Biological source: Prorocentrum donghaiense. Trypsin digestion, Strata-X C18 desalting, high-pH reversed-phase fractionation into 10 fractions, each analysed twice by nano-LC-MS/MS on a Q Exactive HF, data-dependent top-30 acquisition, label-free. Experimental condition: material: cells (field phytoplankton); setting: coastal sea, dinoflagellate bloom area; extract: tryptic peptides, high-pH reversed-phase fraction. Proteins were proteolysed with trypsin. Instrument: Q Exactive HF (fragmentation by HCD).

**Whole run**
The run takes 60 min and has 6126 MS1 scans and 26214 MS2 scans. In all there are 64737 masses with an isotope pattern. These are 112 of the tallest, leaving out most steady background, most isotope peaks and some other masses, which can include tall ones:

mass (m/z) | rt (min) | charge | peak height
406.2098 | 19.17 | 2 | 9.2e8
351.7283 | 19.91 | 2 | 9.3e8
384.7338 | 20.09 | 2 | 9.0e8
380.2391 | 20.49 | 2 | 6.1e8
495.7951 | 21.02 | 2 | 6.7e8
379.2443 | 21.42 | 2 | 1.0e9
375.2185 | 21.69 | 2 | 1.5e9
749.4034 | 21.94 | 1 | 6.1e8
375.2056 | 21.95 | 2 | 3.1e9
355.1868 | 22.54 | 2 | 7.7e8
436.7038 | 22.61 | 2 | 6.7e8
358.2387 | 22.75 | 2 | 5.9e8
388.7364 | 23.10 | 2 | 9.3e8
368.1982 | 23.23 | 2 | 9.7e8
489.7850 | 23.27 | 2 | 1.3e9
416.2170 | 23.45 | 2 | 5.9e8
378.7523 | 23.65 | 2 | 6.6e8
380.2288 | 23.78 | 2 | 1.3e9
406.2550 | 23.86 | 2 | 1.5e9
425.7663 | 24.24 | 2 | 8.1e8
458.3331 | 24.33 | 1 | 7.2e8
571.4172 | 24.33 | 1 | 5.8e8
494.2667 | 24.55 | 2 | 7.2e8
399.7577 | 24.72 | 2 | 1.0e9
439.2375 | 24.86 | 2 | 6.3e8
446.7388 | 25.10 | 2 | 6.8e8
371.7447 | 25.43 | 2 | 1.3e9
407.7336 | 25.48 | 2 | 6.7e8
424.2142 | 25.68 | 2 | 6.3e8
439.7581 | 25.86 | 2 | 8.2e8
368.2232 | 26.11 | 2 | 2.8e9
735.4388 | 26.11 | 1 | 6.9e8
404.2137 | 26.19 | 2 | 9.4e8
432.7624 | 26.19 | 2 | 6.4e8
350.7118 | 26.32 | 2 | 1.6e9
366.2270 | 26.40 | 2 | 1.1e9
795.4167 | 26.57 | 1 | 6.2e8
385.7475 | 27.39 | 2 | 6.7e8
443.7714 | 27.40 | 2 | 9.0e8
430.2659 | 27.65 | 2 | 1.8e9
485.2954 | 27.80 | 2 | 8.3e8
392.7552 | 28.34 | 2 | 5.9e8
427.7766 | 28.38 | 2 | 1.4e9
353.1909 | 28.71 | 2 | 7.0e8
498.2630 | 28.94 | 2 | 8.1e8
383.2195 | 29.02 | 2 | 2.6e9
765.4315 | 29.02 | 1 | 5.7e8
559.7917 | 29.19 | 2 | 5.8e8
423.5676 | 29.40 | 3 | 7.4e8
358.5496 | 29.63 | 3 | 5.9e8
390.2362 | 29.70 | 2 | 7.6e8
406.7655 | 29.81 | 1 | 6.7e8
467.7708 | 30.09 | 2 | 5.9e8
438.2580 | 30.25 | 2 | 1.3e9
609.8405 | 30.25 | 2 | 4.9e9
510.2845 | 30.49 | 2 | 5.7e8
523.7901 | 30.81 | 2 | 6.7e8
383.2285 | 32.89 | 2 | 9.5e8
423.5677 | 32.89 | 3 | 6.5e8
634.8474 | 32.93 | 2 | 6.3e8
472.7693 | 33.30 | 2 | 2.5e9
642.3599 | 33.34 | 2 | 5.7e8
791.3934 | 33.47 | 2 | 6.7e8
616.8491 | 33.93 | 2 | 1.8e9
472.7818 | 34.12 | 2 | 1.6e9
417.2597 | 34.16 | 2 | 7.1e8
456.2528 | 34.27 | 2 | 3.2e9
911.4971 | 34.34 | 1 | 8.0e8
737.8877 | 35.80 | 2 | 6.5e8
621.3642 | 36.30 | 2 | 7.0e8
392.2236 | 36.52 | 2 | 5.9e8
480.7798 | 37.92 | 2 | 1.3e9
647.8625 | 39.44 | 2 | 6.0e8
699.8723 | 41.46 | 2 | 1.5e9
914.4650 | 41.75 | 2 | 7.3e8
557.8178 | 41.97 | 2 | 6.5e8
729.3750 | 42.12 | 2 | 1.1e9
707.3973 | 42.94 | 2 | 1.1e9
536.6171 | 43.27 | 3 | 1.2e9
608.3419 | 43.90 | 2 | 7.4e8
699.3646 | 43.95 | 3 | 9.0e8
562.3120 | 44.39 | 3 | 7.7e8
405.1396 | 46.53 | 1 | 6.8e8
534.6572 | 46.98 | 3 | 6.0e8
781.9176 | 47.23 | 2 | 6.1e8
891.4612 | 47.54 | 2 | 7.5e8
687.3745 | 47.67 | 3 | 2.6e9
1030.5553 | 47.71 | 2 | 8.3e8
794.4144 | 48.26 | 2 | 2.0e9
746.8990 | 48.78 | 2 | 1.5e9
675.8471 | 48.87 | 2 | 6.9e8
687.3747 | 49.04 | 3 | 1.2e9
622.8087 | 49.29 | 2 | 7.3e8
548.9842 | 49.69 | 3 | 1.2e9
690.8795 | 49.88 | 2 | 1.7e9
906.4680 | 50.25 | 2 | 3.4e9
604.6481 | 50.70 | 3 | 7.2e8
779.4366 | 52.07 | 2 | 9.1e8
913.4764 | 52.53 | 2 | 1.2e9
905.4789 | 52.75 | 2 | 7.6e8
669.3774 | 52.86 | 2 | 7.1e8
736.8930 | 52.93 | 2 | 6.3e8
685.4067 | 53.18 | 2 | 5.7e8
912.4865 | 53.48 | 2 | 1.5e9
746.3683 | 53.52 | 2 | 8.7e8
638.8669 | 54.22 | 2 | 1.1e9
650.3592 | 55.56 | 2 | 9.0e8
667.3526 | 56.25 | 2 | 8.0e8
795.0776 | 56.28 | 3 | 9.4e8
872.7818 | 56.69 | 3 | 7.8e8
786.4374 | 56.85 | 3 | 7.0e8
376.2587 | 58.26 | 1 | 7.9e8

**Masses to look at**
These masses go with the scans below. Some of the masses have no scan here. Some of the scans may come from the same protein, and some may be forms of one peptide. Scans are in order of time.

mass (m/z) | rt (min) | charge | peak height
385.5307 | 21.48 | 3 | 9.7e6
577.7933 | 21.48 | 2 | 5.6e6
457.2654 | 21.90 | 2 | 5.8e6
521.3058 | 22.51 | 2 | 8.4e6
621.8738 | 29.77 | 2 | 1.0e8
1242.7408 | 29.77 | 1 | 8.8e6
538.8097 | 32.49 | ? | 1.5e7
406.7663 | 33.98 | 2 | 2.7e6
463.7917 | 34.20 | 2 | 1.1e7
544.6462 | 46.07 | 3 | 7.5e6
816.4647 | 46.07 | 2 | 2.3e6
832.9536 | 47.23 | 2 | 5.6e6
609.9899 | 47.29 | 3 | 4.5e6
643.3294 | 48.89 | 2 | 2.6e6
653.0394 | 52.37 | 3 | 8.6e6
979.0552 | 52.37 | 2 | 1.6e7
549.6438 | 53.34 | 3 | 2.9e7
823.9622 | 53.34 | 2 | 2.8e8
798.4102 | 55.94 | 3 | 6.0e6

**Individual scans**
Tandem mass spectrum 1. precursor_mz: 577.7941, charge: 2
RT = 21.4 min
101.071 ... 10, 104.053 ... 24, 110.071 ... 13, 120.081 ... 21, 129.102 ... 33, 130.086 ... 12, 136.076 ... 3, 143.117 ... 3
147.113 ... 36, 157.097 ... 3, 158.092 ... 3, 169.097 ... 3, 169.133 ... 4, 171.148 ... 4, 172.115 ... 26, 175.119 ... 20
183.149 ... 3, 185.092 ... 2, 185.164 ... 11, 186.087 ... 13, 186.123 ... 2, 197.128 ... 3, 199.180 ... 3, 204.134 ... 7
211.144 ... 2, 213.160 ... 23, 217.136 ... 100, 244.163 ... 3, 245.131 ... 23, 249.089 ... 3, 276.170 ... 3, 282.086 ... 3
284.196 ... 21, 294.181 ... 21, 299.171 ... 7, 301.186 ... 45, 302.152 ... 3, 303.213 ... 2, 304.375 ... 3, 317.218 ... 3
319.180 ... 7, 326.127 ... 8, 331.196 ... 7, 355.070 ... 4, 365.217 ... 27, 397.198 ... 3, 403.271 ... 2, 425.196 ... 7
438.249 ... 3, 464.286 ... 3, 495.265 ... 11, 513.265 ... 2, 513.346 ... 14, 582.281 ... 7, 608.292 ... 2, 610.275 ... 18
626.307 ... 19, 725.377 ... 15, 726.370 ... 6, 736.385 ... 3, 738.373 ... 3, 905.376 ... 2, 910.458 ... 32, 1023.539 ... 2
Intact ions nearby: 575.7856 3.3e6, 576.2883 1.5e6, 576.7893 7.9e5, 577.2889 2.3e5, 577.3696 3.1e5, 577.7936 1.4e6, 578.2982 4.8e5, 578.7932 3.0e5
Plausible peptides:
- MLGQVMGHPGK (99%)
From: protein-synthesizing GTPase (PCOR1329_LOCUS14272, A0ABN9QS96, Prorocentrum cordatum)
Annotated peaks:
immonium Q: 101.071
immonium M: 104.053
immonium H: 110.071
y1-H2O: 129.102
y1-NH3: 130.086
y1: 147.113
internal GQ-CO: 158.092
internal GQ: 186.087
y2-H2O: 186.123
y2: 204.134
a2: 217.136
b2: 245.131
internal LGQ: 299.171
y3: 301.186
b3: 302.152
internal MGH: 326.127
internal VMGH: 425.196
y4: 438.249
y5: 495.265
y6: 626.307
y7: 725.377
y9: 910.458
y10: 1023.539

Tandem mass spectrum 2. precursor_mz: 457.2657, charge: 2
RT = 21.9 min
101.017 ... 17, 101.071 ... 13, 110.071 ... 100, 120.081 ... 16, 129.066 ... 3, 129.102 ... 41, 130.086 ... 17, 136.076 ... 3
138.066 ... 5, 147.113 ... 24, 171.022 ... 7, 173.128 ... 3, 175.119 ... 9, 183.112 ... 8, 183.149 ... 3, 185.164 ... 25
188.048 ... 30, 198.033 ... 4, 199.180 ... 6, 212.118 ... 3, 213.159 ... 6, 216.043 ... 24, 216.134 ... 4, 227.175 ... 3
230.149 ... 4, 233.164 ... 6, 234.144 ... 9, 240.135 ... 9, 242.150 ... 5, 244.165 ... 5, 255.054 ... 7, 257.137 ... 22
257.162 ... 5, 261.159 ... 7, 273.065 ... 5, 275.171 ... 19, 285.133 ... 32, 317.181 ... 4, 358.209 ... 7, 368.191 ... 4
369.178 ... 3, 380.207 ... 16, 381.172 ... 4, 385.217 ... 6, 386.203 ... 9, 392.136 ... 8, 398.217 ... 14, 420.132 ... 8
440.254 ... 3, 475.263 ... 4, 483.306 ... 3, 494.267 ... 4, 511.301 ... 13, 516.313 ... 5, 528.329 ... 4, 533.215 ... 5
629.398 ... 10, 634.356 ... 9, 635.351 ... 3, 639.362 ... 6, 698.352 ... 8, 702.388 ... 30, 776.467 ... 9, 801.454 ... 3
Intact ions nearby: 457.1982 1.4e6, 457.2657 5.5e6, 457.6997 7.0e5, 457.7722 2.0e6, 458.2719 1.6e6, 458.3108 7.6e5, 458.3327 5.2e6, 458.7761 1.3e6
Plausible peptides:
- HFILVER (75%)
From: Uncharacterized protein (PCOR1329_LOCUS66495, A0ABN9WHB3, Prorocentrum cordatum), if the peptide is right
Annotated peaks:
immonium H: 110.071
immonium F: 120.081
y1: 175.119
a2: 257.137
b2: 285.133
b3-H2O: 380.207
y3-H2O: 385.217
y3-NH3: 386.203
b3: 398.217
a4: 483.306
b4: 511.301
y4: 516.313
y5: 629.398
y6: 776.467

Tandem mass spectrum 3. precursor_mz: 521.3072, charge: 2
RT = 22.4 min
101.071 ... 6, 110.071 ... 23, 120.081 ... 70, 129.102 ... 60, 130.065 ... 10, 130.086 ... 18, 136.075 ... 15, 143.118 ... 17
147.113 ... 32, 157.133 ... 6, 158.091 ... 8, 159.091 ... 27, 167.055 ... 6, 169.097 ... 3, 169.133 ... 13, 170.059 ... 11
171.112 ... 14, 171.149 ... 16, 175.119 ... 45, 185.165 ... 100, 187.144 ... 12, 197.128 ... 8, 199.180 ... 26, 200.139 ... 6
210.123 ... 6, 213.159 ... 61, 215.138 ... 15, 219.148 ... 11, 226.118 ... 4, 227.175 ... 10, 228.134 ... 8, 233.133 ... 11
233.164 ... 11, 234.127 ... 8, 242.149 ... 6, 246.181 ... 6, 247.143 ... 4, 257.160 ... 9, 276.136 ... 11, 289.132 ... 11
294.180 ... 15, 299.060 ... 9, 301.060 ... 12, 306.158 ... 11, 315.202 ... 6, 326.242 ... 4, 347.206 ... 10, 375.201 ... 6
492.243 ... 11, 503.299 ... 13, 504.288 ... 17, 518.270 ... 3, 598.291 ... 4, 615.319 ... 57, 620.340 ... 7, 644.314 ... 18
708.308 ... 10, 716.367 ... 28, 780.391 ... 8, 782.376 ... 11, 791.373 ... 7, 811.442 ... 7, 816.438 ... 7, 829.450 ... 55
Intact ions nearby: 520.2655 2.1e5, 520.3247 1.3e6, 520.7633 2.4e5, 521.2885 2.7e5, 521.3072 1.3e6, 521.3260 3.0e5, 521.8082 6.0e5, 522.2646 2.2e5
Plausible peptides:
- LVLTPQQSR (85%)
From: Alpha-galactosidase (PCOR1329_LOCUS49510, A0ABN9UL78, Prorocentrum cordatum)
Annotated peaks:
immonium Q: 101.071
y1-NH3: 158.091
y1: 175.119
a2: 185.165
b2: 213.159
b3: 326.242
y4: 518.270
y5-NH3: 598.291
y5: 615.319
y6: 716.367
y7-H2O: 811.442
y7: 829.450

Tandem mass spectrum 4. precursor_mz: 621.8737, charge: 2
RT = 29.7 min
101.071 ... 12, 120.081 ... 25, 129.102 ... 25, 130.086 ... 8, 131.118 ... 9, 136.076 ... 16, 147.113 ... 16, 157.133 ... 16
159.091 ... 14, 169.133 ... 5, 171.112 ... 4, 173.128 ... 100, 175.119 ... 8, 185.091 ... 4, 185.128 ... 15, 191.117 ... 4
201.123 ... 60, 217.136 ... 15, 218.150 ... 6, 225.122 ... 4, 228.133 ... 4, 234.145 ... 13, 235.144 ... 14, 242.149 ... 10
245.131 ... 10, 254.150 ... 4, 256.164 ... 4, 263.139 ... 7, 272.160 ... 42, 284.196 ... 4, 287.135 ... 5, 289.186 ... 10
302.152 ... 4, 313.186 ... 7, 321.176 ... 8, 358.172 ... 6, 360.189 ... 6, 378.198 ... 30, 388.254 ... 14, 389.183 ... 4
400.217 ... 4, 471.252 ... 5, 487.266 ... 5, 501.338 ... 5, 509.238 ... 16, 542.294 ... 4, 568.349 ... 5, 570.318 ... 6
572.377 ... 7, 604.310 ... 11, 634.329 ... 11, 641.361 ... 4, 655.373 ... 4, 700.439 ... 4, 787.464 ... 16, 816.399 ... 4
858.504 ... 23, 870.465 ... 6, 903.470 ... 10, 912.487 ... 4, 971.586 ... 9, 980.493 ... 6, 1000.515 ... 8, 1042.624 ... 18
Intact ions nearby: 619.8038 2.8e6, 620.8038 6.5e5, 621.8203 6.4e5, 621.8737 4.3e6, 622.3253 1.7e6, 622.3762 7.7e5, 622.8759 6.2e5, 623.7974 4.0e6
Plausible peptides:
- TVALASQAIVAAK (99%)
From: Protein C10 (PCOR1329_LOCUS53077, A0ABN9V1U3, Prorocentrum cordatum)
Annotated peaks:
immonium Q: 101.071
y1-H2O: 129.102
y1-NH3: 130.086
y1: 147.113
internal AL-CO: 157.133
internal VA: 171.112
a2: 173.128
internal AL: 185.128
b2: 201.123
y2: 218.150
internal VAA: 242.149
b3-H2O: 254.150
internal ALA: 256.164
b3: 272.160
internal VAL: 284.196
internal ASQ: 287.135
y3: 289.186
internal QAI: 313.186
internal ASQA: 358.172
y4: 388.254
internal LASQ: 400.217
y5: 501.338
y6: 572.377
y7: 700.439
y8: 787.464
y9: 858.504
y10: 971.586
y11: 1042.624

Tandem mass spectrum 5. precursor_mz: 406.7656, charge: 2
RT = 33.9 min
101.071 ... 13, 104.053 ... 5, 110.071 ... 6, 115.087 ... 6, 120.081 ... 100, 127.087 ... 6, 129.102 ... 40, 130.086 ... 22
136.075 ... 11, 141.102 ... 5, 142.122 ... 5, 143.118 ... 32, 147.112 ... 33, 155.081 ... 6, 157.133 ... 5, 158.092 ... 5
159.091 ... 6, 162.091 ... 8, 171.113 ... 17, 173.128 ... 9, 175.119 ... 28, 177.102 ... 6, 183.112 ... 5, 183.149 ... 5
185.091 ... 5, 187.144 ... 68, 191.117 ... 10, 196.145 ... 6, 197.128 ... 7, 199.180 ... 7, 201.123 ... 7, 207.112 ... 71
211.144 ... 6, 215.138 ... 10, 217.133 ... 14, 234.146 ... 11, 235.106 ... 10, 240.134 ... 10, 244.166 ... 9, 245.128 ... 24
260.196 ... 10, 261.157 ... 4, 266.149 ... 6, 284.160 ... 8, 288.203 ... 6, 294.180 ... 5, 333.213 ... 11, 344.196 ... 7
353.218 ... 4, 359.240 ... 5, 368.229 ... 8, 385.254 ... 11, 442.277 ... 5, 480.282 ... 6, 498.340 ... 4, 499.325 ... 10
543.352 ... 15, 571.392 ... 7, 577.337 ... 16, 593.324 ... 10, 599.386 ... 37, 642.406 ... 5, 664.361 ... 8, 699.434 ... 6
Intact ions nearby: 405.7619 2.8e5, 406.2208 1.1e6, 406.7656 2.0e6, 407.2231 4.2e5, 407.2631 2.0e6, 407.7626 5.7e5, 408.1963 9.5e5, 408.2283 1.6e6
Plausible peptides:
- VAAITPIK (50%)
From: Uncharacterized protein (PCOR1329_LOCUS40806, A0ABN9TNQ0, Prorocentrum cordatum), if the peptide is right
Annotated peaks:
y1-H2O: 129.102
y1-NH3: 130.086
a2: 143.118
y1: 147.112
b2: 171.113
y2: 260.196
y6: 642.406

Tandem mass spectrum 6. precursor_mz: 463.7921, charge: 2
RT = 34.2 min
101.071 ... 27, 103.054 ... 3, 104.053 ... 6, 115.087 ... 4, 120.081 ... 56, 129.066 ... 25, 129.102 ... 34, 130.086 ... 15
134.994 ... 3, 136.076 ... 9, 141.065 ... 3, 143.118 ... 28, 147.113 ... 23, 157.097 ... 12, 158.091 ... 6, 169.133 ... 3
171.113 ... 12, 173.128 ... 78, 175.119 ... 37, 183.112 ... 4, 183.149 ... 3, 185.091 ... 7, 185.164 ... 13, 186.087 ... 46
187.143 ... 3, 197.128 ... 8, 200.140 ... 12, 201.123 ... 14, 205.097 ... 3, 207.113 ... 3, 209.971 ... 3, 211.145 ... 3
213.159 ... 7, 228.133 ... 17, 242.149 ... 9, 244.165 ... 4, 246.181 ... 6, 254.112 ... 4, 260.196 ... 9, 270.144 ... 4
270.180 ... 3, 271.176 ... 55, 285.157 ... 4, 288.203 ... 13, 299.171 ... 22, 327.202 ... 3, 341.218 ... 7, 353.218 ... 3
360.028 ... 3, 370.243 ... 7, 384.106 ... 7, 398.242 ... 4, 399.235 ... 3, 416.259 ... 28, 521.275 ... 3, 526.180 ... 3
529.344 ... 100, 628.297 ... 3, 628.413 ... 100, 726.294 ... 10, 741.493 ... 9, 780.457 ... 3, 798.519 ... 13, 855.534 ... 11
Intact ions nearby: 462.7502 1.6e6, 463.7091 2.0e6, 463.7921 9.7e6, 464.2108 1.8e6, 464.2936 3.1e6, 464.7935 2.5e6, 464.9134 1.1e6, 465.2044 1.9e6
Plausible peptides:
- AGGLVLQIR (99%)
From: PPM-type phosphatase domain-containing protein (PCOR1329_LOCUS67092, A0ABN9WJI4, Prorocentrum cordatum)
Annotated peaks:
a2: 101.071
b2: 129.066
internal GL-CO: 143.118
a3: 158.091
internal GL: 171.113
y1: 175.119
internal LV-CO: 185.164
b3: 186.087
internal LV: 213.159
internal GGL: 228.133
internal LQ: 242.149
internal GLV: 270.180
y2-NH3: 271.176
y2: 288.203
b4: 299.171
internal GGLV: 327.202
internal VLQ: 341.218
a5: 370.243
b5: 398.242
y3-NH3: 399.235
y3: 416.259
y4: 529.344
y5: 628.413
y6: 741.493
y7: 798.519
y8: 855.534

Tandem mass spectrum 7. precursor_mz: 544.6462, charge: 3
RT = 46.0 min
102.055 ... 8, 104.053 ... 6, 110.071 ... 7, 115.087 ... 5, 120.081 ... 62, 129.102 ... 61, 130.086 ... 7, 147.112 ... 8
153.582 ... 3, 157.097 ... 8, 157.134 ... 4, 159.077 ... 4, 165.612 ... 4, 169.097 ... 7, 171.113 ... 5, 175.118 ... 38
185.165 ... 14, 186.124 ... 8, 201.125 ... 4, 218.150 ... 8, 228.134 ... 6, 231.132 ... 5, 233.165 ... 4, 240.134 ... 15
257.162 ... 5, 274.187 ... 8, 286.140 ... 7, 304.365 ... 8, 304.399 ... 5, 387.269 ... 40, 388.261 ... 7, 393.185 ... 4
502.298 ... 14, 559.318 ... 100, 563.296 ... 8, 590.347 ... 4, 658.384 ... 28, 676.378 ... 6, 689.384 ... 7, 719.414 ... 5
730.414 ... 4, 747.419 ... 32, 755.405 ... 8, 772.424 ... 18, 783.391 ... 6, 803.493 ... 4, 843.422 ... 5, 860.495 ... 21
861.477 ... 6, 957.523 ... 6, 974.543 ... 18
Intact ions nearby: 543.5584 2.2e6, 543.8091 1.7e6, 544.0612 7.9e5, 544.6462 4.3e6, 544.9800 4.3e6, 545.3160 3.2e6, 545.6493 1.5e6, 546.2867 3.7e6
Plausible peptides:
- GTGPHLLALNVGDLVR (99%)
From: Uncharacterized protein (PCOR1329_LOCUS64869, A0ABN9WBY8, Prorocentrum cordatum)
Annotated peaks:
immonium H: 110.071
internal VG-CO: 129.102
internal VG: 157.097
b2: 159.077
y1: 175.118
internal LN: 228.134
y2-NH3: 257.162
y2: 274.187
internal GDL: 286.140
y3: 387.269
internal TGPH: 393.185
y4: 502.298
y5: 559.318
b6: 563.296
y6: 658.384
b7: 676.378
a8: 719.414
b8: 747.419
y7-NH3: 755.405
y7: 772.424
b9: 860.495
b10-NH3: 957.523
b10: 974.543

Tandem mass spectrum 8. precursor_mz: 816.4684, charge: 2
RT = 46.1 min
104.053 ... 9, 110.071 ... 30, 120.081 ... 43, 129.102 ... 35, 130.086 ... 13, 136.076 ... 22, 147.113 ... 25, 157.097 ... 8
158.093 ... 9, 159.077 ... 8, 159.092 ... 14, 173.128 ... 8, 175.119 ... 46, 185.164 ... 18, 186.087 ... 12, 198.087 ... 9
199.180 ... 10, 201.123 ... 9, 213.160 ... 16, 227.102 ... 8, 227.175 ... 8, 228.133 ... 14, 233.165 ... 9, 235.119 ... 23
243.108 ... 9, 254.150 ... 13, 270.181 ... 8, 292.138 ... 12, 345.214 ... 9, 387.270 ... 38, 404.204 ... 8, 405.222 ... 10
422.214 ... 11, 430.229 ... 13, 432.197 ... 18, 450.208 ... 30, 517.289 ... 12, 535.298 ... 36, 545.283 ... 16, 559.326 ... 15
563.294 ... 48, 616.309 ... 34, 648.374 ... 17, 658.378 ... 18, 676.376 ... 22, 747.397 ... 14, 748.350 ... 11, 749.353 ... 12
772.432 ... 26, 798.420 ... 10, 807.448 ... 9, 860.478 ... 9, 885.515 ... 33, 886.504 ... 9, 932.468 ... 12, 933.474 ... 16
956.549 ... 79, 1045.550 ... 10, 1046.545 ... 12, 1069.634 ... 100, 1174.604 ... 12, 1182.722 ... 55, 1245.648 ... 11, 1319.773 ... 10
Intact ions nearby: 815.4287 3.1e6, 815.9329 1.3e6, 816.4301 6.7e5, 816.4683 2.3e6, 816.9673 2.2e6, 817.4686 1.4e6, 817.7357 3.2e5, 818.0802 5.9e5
The same neutral mass as scan 7, in a different charge state and at about the same time. Recurring here: scan 7's b2, b6, b7, y1, y3, y5, y6 and y7.
Plausible peptides:
- GTGPHLLALNVGDLVR (99%)
From: Uncharacterized protein (PCOR1329_LOCUS64869, A0ABN9WBY8, Prorocentrum cordatum)
Annotated peaks:
immonium H: 110.071
internal VG-CO: 129.102
internal VG: 157.097
y1-NH3: 158.093
b2: 159.077
y1: 175.119
internal LV-CO: 185.164
b3-H2O: 198.087
internal LL-CO: 199.180
internal LV: 213.160
internal LL: 227.175
internal LN: 228.133
internal PH: 235.119
internal GPH: 292.138
y3: 387.270
internal GPHL: 405.222
a5: 422.214
b5-H2O: 432.197
b5: 450.208
a6: 535.298
b6-H2O: 545.283
y5: 559.326
b6: 563.294
y6: 658.378
b7: 676.376
y7: 772.432
parent-H2O 2+: 807.448
y8: 885.515
y9: 956.549
y10: 1069.634
y11: 1182.722
b13: 1245.648
y12: 1319.773

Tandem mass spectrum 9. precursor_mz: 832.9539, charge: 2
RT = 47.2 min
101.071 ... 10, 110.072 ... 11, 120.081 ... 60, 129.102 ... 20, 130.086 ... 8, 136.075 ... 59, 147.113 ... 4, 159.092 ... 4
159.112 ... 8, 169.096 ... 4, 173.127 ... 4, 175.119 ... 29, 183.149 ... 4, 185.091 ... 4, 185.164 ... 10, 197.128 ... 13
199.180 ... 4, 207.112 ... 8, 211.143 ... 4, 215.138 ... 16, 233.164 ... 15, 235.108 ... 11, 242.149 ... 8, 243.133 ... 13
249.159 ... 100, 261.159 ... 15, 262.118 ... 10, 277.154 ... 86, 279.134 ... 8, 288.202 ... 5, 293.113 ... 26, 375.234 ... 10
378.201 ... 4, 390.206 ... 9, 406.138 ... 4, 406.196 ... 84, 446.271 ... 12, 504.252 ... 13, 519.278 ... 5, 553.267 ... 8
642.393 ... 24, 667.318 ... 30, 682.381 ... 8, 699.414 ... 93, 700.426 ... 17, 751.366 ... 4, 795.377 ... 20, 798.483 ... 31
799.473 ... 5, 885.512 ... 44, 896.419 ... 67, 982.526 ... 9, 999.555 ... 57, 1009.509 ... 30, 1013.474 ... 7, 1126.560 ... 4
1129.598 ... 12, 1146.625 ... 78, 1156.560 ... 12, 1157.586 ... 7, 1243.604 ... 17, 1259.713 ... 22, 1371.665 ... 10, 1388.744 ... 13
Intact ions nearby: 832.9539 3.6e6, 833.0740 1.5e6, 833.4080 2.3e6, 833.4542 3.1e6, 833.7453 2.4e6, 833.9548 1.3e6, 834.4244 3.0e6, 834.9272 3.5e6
Plausible peptides:
- LYEIFNSVGPVASIR (99%)
From: Polyadenylate-binding protein (PCOR1329_LOCUS56754, A0ABN9VCB6, Prorocentrum cordatum)
Annotated peaks:
immonium F: 120.081
immonium Y: 136.075
y1: 175.119
internal PV: 197.128
internal EI-CO: 215.138
internal IF-CO: 233.164
internal EI: 243.133
a2: 249.159
internal IF: 261.159
internal FN: 262.118
b2: 277.154
y2: 288.202
internal YE: 293.113
y3: 375.234
a3: 378.201
b3: 406.196
y4: 446.271
b4: 519.278
internal YEIF: 553.267
y6: 642.393
y7-NH3: 682.381
y7: 699.414
y8: 798.483
y9: 885.512
y10-NH3: 982.526
y10: 999.555
y11-NH3: 1129.598
y11: 1146.625
y12: 1259.713
y13: 1388.744

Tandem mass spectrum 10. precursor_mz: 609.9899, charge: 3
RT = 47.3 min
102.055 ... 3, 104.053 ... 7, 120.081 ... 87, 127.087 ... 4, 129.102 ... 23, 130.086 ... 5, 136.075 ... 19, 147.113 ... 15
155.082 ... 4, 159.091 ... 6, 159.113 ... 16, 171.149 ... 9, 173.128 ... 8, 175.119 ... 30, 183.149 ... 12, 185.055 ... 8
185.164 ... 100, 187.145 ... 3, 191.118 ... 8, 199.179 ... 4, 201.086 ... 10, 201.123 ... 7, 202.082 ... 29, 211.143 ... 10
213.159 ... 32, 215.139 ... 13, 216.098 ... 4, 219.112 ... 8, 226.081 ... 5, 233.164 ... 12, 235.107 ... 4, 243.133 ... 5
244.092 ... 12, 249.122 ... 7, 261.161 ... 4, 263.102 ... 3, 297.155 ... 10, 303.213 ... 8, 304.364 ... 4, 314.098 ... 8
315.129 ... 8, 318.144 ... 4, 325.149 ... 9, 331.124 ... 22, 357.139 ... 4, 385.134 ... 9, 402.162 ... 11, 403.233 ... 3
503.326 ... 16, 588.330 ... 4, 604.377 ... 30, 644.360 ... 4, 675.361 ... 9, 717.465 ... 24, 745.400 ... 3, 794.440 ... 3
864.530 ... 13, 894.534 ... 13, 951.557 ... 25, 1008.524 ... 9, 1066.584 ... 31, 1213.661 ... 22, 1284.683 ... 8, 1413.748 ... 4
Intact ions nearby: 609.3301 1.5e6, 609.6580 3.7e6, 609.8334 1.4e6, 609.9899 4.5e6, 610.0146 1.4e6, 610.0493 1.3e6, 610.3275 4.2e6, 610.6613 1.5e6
Plausible peptides:
- VLSN[+0.9840]EAFDSFLTSIKR (50%)
- VLSNEAFDSFLTSIKR picked at isotope +1 (40%)
From: At4g15545-like C-terminal domain-containing protein (PCOR1329_LOCUS35586, A0ABN9T537, Prorocentrum cordatum)
Annotated peaks for the leading candidate:
immonium E: 102.055
immonium F: 120.081
internal LS-CO: 173.128
y1: 175.119
a2: 185.164
internal LT-CO: 187.145
internal AF-CO: 191.118
internal EA: 201.086
internal LS: 201.123
b2: 213.159
internal LT: 215.139
internal AF: 219.112
internal FL-CO: 233.164
internal SF: 235.107
internal FL: 261.161
internal FD: 263.102
y2: 303.213
y4: 503.326
y5: 604.377
y6: 717.465
y7: 864.530
y8: 951.557
y9: 1066.584
y10: 1213.661
y11: 1284.683
y12: 1413.748

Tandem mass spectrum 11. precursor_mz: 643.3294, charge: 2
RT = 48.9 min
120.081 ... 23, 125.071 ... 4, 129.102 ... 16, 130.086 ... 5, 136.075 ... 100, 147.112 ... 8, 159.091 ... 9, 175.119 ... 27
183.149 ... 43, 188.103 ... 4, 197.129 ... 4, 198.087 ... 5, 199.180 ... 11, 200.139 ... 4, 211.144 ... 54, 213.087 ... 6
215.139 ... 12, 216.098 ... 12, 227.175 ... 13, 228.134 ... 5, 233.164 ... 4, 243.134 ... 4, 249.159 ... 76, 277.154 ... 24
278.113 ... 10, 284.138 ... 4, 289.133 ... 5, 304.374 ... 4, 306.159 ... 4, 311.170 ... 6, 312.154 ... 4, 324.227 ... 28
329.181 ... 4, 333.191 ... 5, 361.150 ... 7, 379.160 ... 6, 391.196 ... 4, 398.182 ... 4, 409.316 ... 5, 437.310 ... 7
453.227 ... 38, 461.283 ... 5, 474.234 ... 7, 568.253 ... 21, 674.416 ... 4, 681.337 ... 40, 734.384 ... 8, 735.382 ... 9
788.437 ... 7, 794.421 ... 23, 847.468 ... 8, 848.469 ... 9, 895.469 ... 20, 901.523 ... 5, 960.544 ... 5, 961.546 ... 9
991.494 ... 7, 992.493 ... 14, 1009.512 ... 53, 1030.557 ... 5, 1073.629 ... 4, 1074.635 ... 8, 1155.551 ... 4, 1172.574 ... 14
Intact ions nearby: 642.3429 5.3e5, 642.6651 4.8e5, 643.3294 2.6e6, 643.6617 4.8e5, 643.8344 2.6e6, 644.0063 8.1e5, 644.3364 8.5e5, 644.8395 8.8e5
Plausible peptides:
- IYNTLIDFMR (90%)
From: threonine--tRNA ligase (PCOR1329_LOCUS68574, A0ABN9WLU0, Prorocentrum cordatum)
Annotated peaks:
immonium F: 120.081
immonium Y: 136.075
y1: 175.119
internal NT-CO: 188.103
internal TL-H2O: 197.129
internal NT-H2O: 198.087
internal LI-CO: 199.180
internal TL: 215.139
internal NT: 216.098
internal LI: 227.175
a2: 249.159
b2: 277.154
internal YN: 278.113
y2-NH3: 289.133
y2: 306.159
internal NTL-H2O: 311.170
internal NTL: 329.181
internal YNT-H2O: 361.150
internal YNT: 379.160
b3: 391.196
y3: 453.227
b4-H2O: 474.234
y4: 568.253
y5: 681.337
y6: 794.421
y7: 895.469
y8-H2O: 991.494
y8-NH3: 992.493
y8: 1009.512
y9-NH3: 1155.551
y9: 1172.574

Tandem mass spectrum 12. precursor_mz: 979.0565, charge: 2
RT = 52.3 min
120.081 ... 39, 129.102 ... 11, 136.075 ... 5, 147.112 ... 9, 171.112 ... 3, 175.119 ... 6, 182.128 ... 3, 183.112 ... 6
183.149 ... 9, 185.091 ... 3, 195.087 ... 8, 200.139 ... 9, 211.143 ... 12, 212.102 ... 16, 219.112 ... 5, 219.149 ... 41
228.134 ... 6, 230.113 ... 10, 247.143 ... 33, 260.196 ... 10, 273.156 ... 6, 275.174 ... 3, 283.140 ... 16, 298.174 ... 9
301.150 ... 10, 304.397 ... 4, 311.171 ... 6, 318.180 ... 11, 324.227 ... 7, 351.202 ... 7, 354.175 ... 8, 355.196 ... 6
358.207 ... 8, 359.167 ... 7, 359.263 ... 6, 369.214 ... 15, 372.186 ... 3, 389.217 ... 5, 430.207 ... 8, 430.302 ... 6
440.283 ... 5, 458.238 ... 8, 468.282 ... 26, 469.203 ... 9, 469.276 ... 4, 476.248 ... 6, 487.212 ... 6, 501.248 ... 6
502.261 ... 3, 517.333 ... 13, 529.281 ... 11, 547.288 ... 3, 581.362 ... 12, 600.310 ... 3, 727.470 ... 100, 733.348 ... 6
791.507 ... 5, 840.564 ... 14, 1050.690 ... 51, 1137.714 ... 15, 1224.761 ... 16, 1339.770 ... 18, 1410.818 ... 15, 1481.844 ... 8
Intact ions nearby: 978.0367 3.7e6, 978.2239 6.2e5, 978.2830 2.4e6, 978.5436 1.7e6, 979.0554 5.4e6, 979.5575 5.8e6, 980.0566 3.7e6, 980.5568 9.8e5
Plausible peptides:
- FVAGTAADSSPIIPLSAVLK (99%)
From: protein-synthesizing GTPase (PCOR1329_LOCUS14272, A0ABN9QS96, Prorocentrum cordatum)
Annotated peaks:
immonium F: 120.081
y1-H2O: 129.102
y1: 147.112
internal VA: 171.112
internal PI-CO: 183.149
internal SP: 185.091
internal PI: 211.143
internal AGT-H2O: 212.102
a2: 219.149
internal VAG: 228.134
internal AGT: 230.113
b2: 247.143
y2: 260.196
internal SPI: 298.174
internal AGTA: 301.150
b3: 318.180
internal PII: 324.227
y3: 359.263
internal PLSA: 369.214
y4: 430.302
b5-H2O: 458.238
internal PLSAV: 468.282
b5: 476.248
y5: 517.333
b6-H2O: 529.281
b6: 547.288
internal PLSAVL: 581.362
b7-H2O: 600.310
y7: 727.470
b8: 733.348
y10: 1050.690
y11: 1137.714
y12: 1224.761
y13: 1339.770
y14: 1410.818
y15: 1481.844

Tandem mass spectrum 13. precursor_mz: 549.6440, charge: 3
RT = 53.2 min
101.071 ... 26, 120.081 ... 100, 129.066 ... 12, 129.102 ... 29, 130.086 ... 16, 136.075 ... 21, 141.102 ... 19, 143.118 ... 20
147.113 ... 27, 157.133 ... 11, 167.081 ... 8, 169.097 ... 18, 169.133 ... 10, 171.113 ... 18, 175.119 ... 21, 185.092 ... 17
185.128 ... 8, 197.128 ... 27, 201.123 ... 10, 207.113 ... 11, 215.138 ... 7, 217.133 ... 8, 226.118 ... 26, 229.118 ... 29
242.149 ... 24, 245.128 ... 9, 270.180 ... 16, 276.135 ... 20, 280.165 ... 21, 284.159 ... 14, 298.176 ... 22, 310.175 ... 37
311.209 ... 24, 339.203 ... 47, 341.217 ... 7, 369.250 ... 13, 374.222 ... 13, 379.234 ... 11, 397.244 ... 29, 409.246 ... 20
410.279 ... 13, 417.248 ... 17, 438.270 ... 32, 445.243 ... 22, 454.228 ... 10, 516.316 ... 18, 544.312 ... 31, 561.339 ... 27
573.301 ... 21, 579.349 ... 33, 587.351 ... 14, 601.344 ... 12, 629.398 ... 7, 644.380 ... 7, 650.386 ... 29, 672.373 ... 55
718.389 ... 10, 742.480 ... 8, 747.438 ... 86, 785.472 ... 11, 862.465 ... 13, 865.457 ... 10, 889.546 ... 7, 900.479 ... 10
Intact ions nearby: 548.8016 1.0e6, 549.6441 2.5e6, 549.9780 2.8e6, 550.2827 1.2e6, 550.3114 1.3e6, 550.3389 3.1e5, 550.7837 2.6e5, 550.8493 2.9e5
Plausible peptides:
- VPSLFQIDPAGLVYK (99%)
From: Proteasome subunit alpha type (PCOR1329_LOCUS64048, A0ABN9W500, Prorocentrum cordatum)
Annotated peaks:
immonium Q: 101.071
immonium F: 120.081
internal AG: 129.066
y1-H2O: 129.102
y1-NH3: 130.086
immonium Y: 136.075
internal PA-CO: 141.102
internal GL-CO: 143.118
y1: 147.113
internal PS-H2O: 167.081
internal PA: 169.097
a2: 169.133
internal GL: 171.113
internal PS: 185.092
b2: 197.128
internal SL: 201.123
internal PAG: 226.118
internal ID: 229.118
internal QI: 242.149
internal GLV: 270.180
internal FQ: 276.135
internal PSL-H2O: 280.165
b3: 284.159
internal PSL: 298.176
y2: 310.175
internal PAGL: 339.203
internal AGLV: 341.217
a4: 369.250
y7 2+: 374.222
b4-H2O: 379.234
b4: 397.244
y3: 409.246
internal PAGLV: 438.270
internal PSLF: 445.243
internal QIDP: 454.228
a5: 516.316
b5: 544.312
internal PSLFQ: 573.301
y5: 579.349
a6: 644.380
y6: 650.386
b6: 672.373
y7: 747.438
y8: 862.465
b8: 900.479

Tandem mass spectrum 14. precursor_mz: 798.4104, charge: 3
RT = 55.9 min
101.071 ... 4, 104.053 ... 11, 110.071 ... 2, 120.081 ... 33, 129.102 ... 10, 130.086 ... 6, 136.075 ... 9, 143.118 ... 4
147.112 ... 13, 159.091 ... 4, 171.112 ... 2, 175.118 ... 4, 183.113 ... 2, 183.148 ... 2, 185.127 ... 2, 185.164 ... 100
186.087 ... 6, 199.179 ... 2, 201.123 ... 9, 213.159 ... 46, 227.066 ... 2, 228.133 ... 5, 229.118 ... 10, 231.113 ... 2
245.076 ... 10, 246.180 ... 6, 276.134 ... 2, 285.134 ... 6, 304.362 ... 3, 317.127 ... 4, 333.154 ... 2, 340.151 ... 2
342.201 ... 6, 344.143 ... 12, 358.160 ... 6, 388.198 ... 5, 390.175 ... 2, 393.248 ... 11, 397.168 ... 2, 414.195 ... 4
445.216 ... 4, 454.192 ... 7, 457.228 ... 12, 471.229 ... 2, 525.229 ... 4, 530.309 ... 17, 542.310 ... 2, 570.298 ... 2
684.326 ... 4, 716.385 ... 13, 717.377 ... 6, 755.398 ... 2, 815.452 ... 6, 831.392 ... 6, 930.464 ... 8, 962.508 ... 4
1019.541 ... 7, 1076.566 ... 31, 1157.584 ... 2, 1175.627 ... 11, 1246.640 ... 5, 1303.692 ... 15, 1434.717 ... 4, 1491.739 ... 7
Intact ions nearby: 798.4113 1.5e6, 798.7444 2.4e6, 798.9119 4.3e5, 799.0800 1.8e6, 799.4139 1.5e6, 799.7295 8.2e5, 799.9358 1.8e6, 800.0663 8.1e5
Plausible peptides:
- IVEDLGGAFGMGAVGGFVWHFVK (99%)
From: Mitochondrial import inner membrane translocase subunit TIM22 (PCOR1329_LOCUS70726, A0ABN9WXY7, Prorocentrum cordatum)
Annotated peaks:
immonium M: 104.053
immonium H: 110.071
immonium F: 120.081
y1-H2O: 129.102
y1-NH3: 130.086
internal LG-CO: 143.118
y1: 147.112
immonium W: 159.091
internal LG: 171.112
a2: 185.164
internal GGA: 186.087
internal VE-CO: 201.123
b2: 213.159
internal ED-H2O: 227.066
internal LGG: 228.133
internal VE: 229.118
internal ED: 245.076
y2: 246.180
internal GAF: 276.134
internal HF: 285.134
internal GMGA: 317.127
internal GGAF: 333.154
internal EDL-H2O: 340.151
b3: 342.201
internal VED: 344.143
internal EDL: 358.160
y3: 393.248
b4: 457.228
y4: 530.309
y5: 716.385
b8: 755.398
y6: 815.452
y8: 1019.541
y9: 1076.566
y10: 1175.627
y12: 1303.692
y14: 1491.739

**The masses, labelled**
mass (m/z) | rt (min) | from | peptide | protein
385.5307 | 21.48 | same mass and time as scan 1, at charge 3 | MLGQVMGHPGK | protein-synthesizing GTPase (A0ABN9QS96)
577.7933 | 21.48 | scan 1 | MLGQVMGHPGK | protein-synthesizing GTPase (A0ABN9QS96)
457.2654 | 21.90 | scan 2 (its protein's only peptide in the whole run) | HFILVER (uncertain) | Uncharacterized protein (A0ABN9WHB3), if the peptide is right (rests on one peptide)
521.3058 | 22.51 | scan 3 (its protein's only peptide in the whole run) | LVLTPQQSR | Alpha-galactosidase (A0ABN9UL78) (rests on one peptide)
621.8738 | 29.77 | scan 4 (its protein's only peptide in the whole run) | TVALASQAIVAAK | Protein C10 (A0ABN9V1U3) (rests on one peptide)
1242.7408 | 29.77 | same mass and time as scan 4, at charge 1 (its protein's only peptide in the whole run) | TVALASQAIVAAK | Protein C10 (A0ABN9V1U3) (rests on one peptide)
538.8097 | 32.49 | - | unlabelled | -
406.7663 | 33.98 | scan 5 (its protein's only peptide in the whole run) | VAAITPIK (uncertain) | Uncharacterized protein (A0ABN9TNQ0), if the peptide is right (rests on one peptide)
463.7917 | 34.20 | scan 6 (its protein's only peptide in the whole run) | AGGLVLQIR | PPM-type phosphatase domain-containing protein (A0ABN9WJI4) (rests on one peptide)
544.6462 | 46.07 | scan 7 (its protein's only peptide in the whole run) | GTGPHLLALNVGDLVR | Uncharacterized protein (A0ABN9WBY8) (rests on one peptide)
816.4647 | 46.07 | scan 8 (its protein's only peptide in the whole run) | GTGPHLLALNVGDLVR | Uncharacterized protein (A0ABN9WBY8) (rests on one peptide)
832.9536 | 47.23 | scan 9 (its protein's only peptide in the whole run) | LYEIFNSVGPVASIR | Polyadenylate-binding protein (A0ABN9VCB6) (rests on one peptide)
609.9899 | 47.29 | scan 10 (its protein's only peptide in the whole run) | VLSN[+0.9840]EAFDSFLTSIKR (uncertain) | At4g15545-like C-terminal domain-containing protein (A0ABN9T537) (rests on one peptide)
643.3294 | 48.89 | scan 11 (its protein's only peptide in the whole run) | IYNTLIDFMR | threonine--tRNA ligase (A0ABN9WLU0) (rests on one peptide)
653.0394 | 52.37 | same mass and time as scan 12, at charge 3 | FVAGTAADSSPIIPLSAVLK | protein-synthesizing GTPase (A0ABN9QS96)
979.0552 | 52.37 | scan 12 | FVAGTAADSSPIIPLSAVLK | protein-synthesizing GTPase (A0ABN9QS96)
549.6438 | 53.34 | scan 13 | VPSLFQIDPAGLVYK | Proteasome subunit alpha type (A0ABN9W500)
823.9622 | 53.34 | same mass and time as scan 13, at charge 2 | VPSLFQIDPAGLVYK | Proteasome subunit alpha type (A0ABN9W500)
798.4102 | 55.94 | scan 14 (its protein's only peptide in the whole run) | IVEDLGGAFGMGAVGGFVWHFVK | Mitochondrial import inner membrane translocase subunit TIM22 (A0ABN9WXY7) (rests on one peptide)

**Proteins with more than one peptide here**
- Scans 1 and 12: 2 peptides of protein-synthesizing GTPase (PCOR1329_LOCUS14272, A0ABN9QS96, Prorocentrum cordatum). These scans cover residues 425-444 and 568-578 of its 689 residues.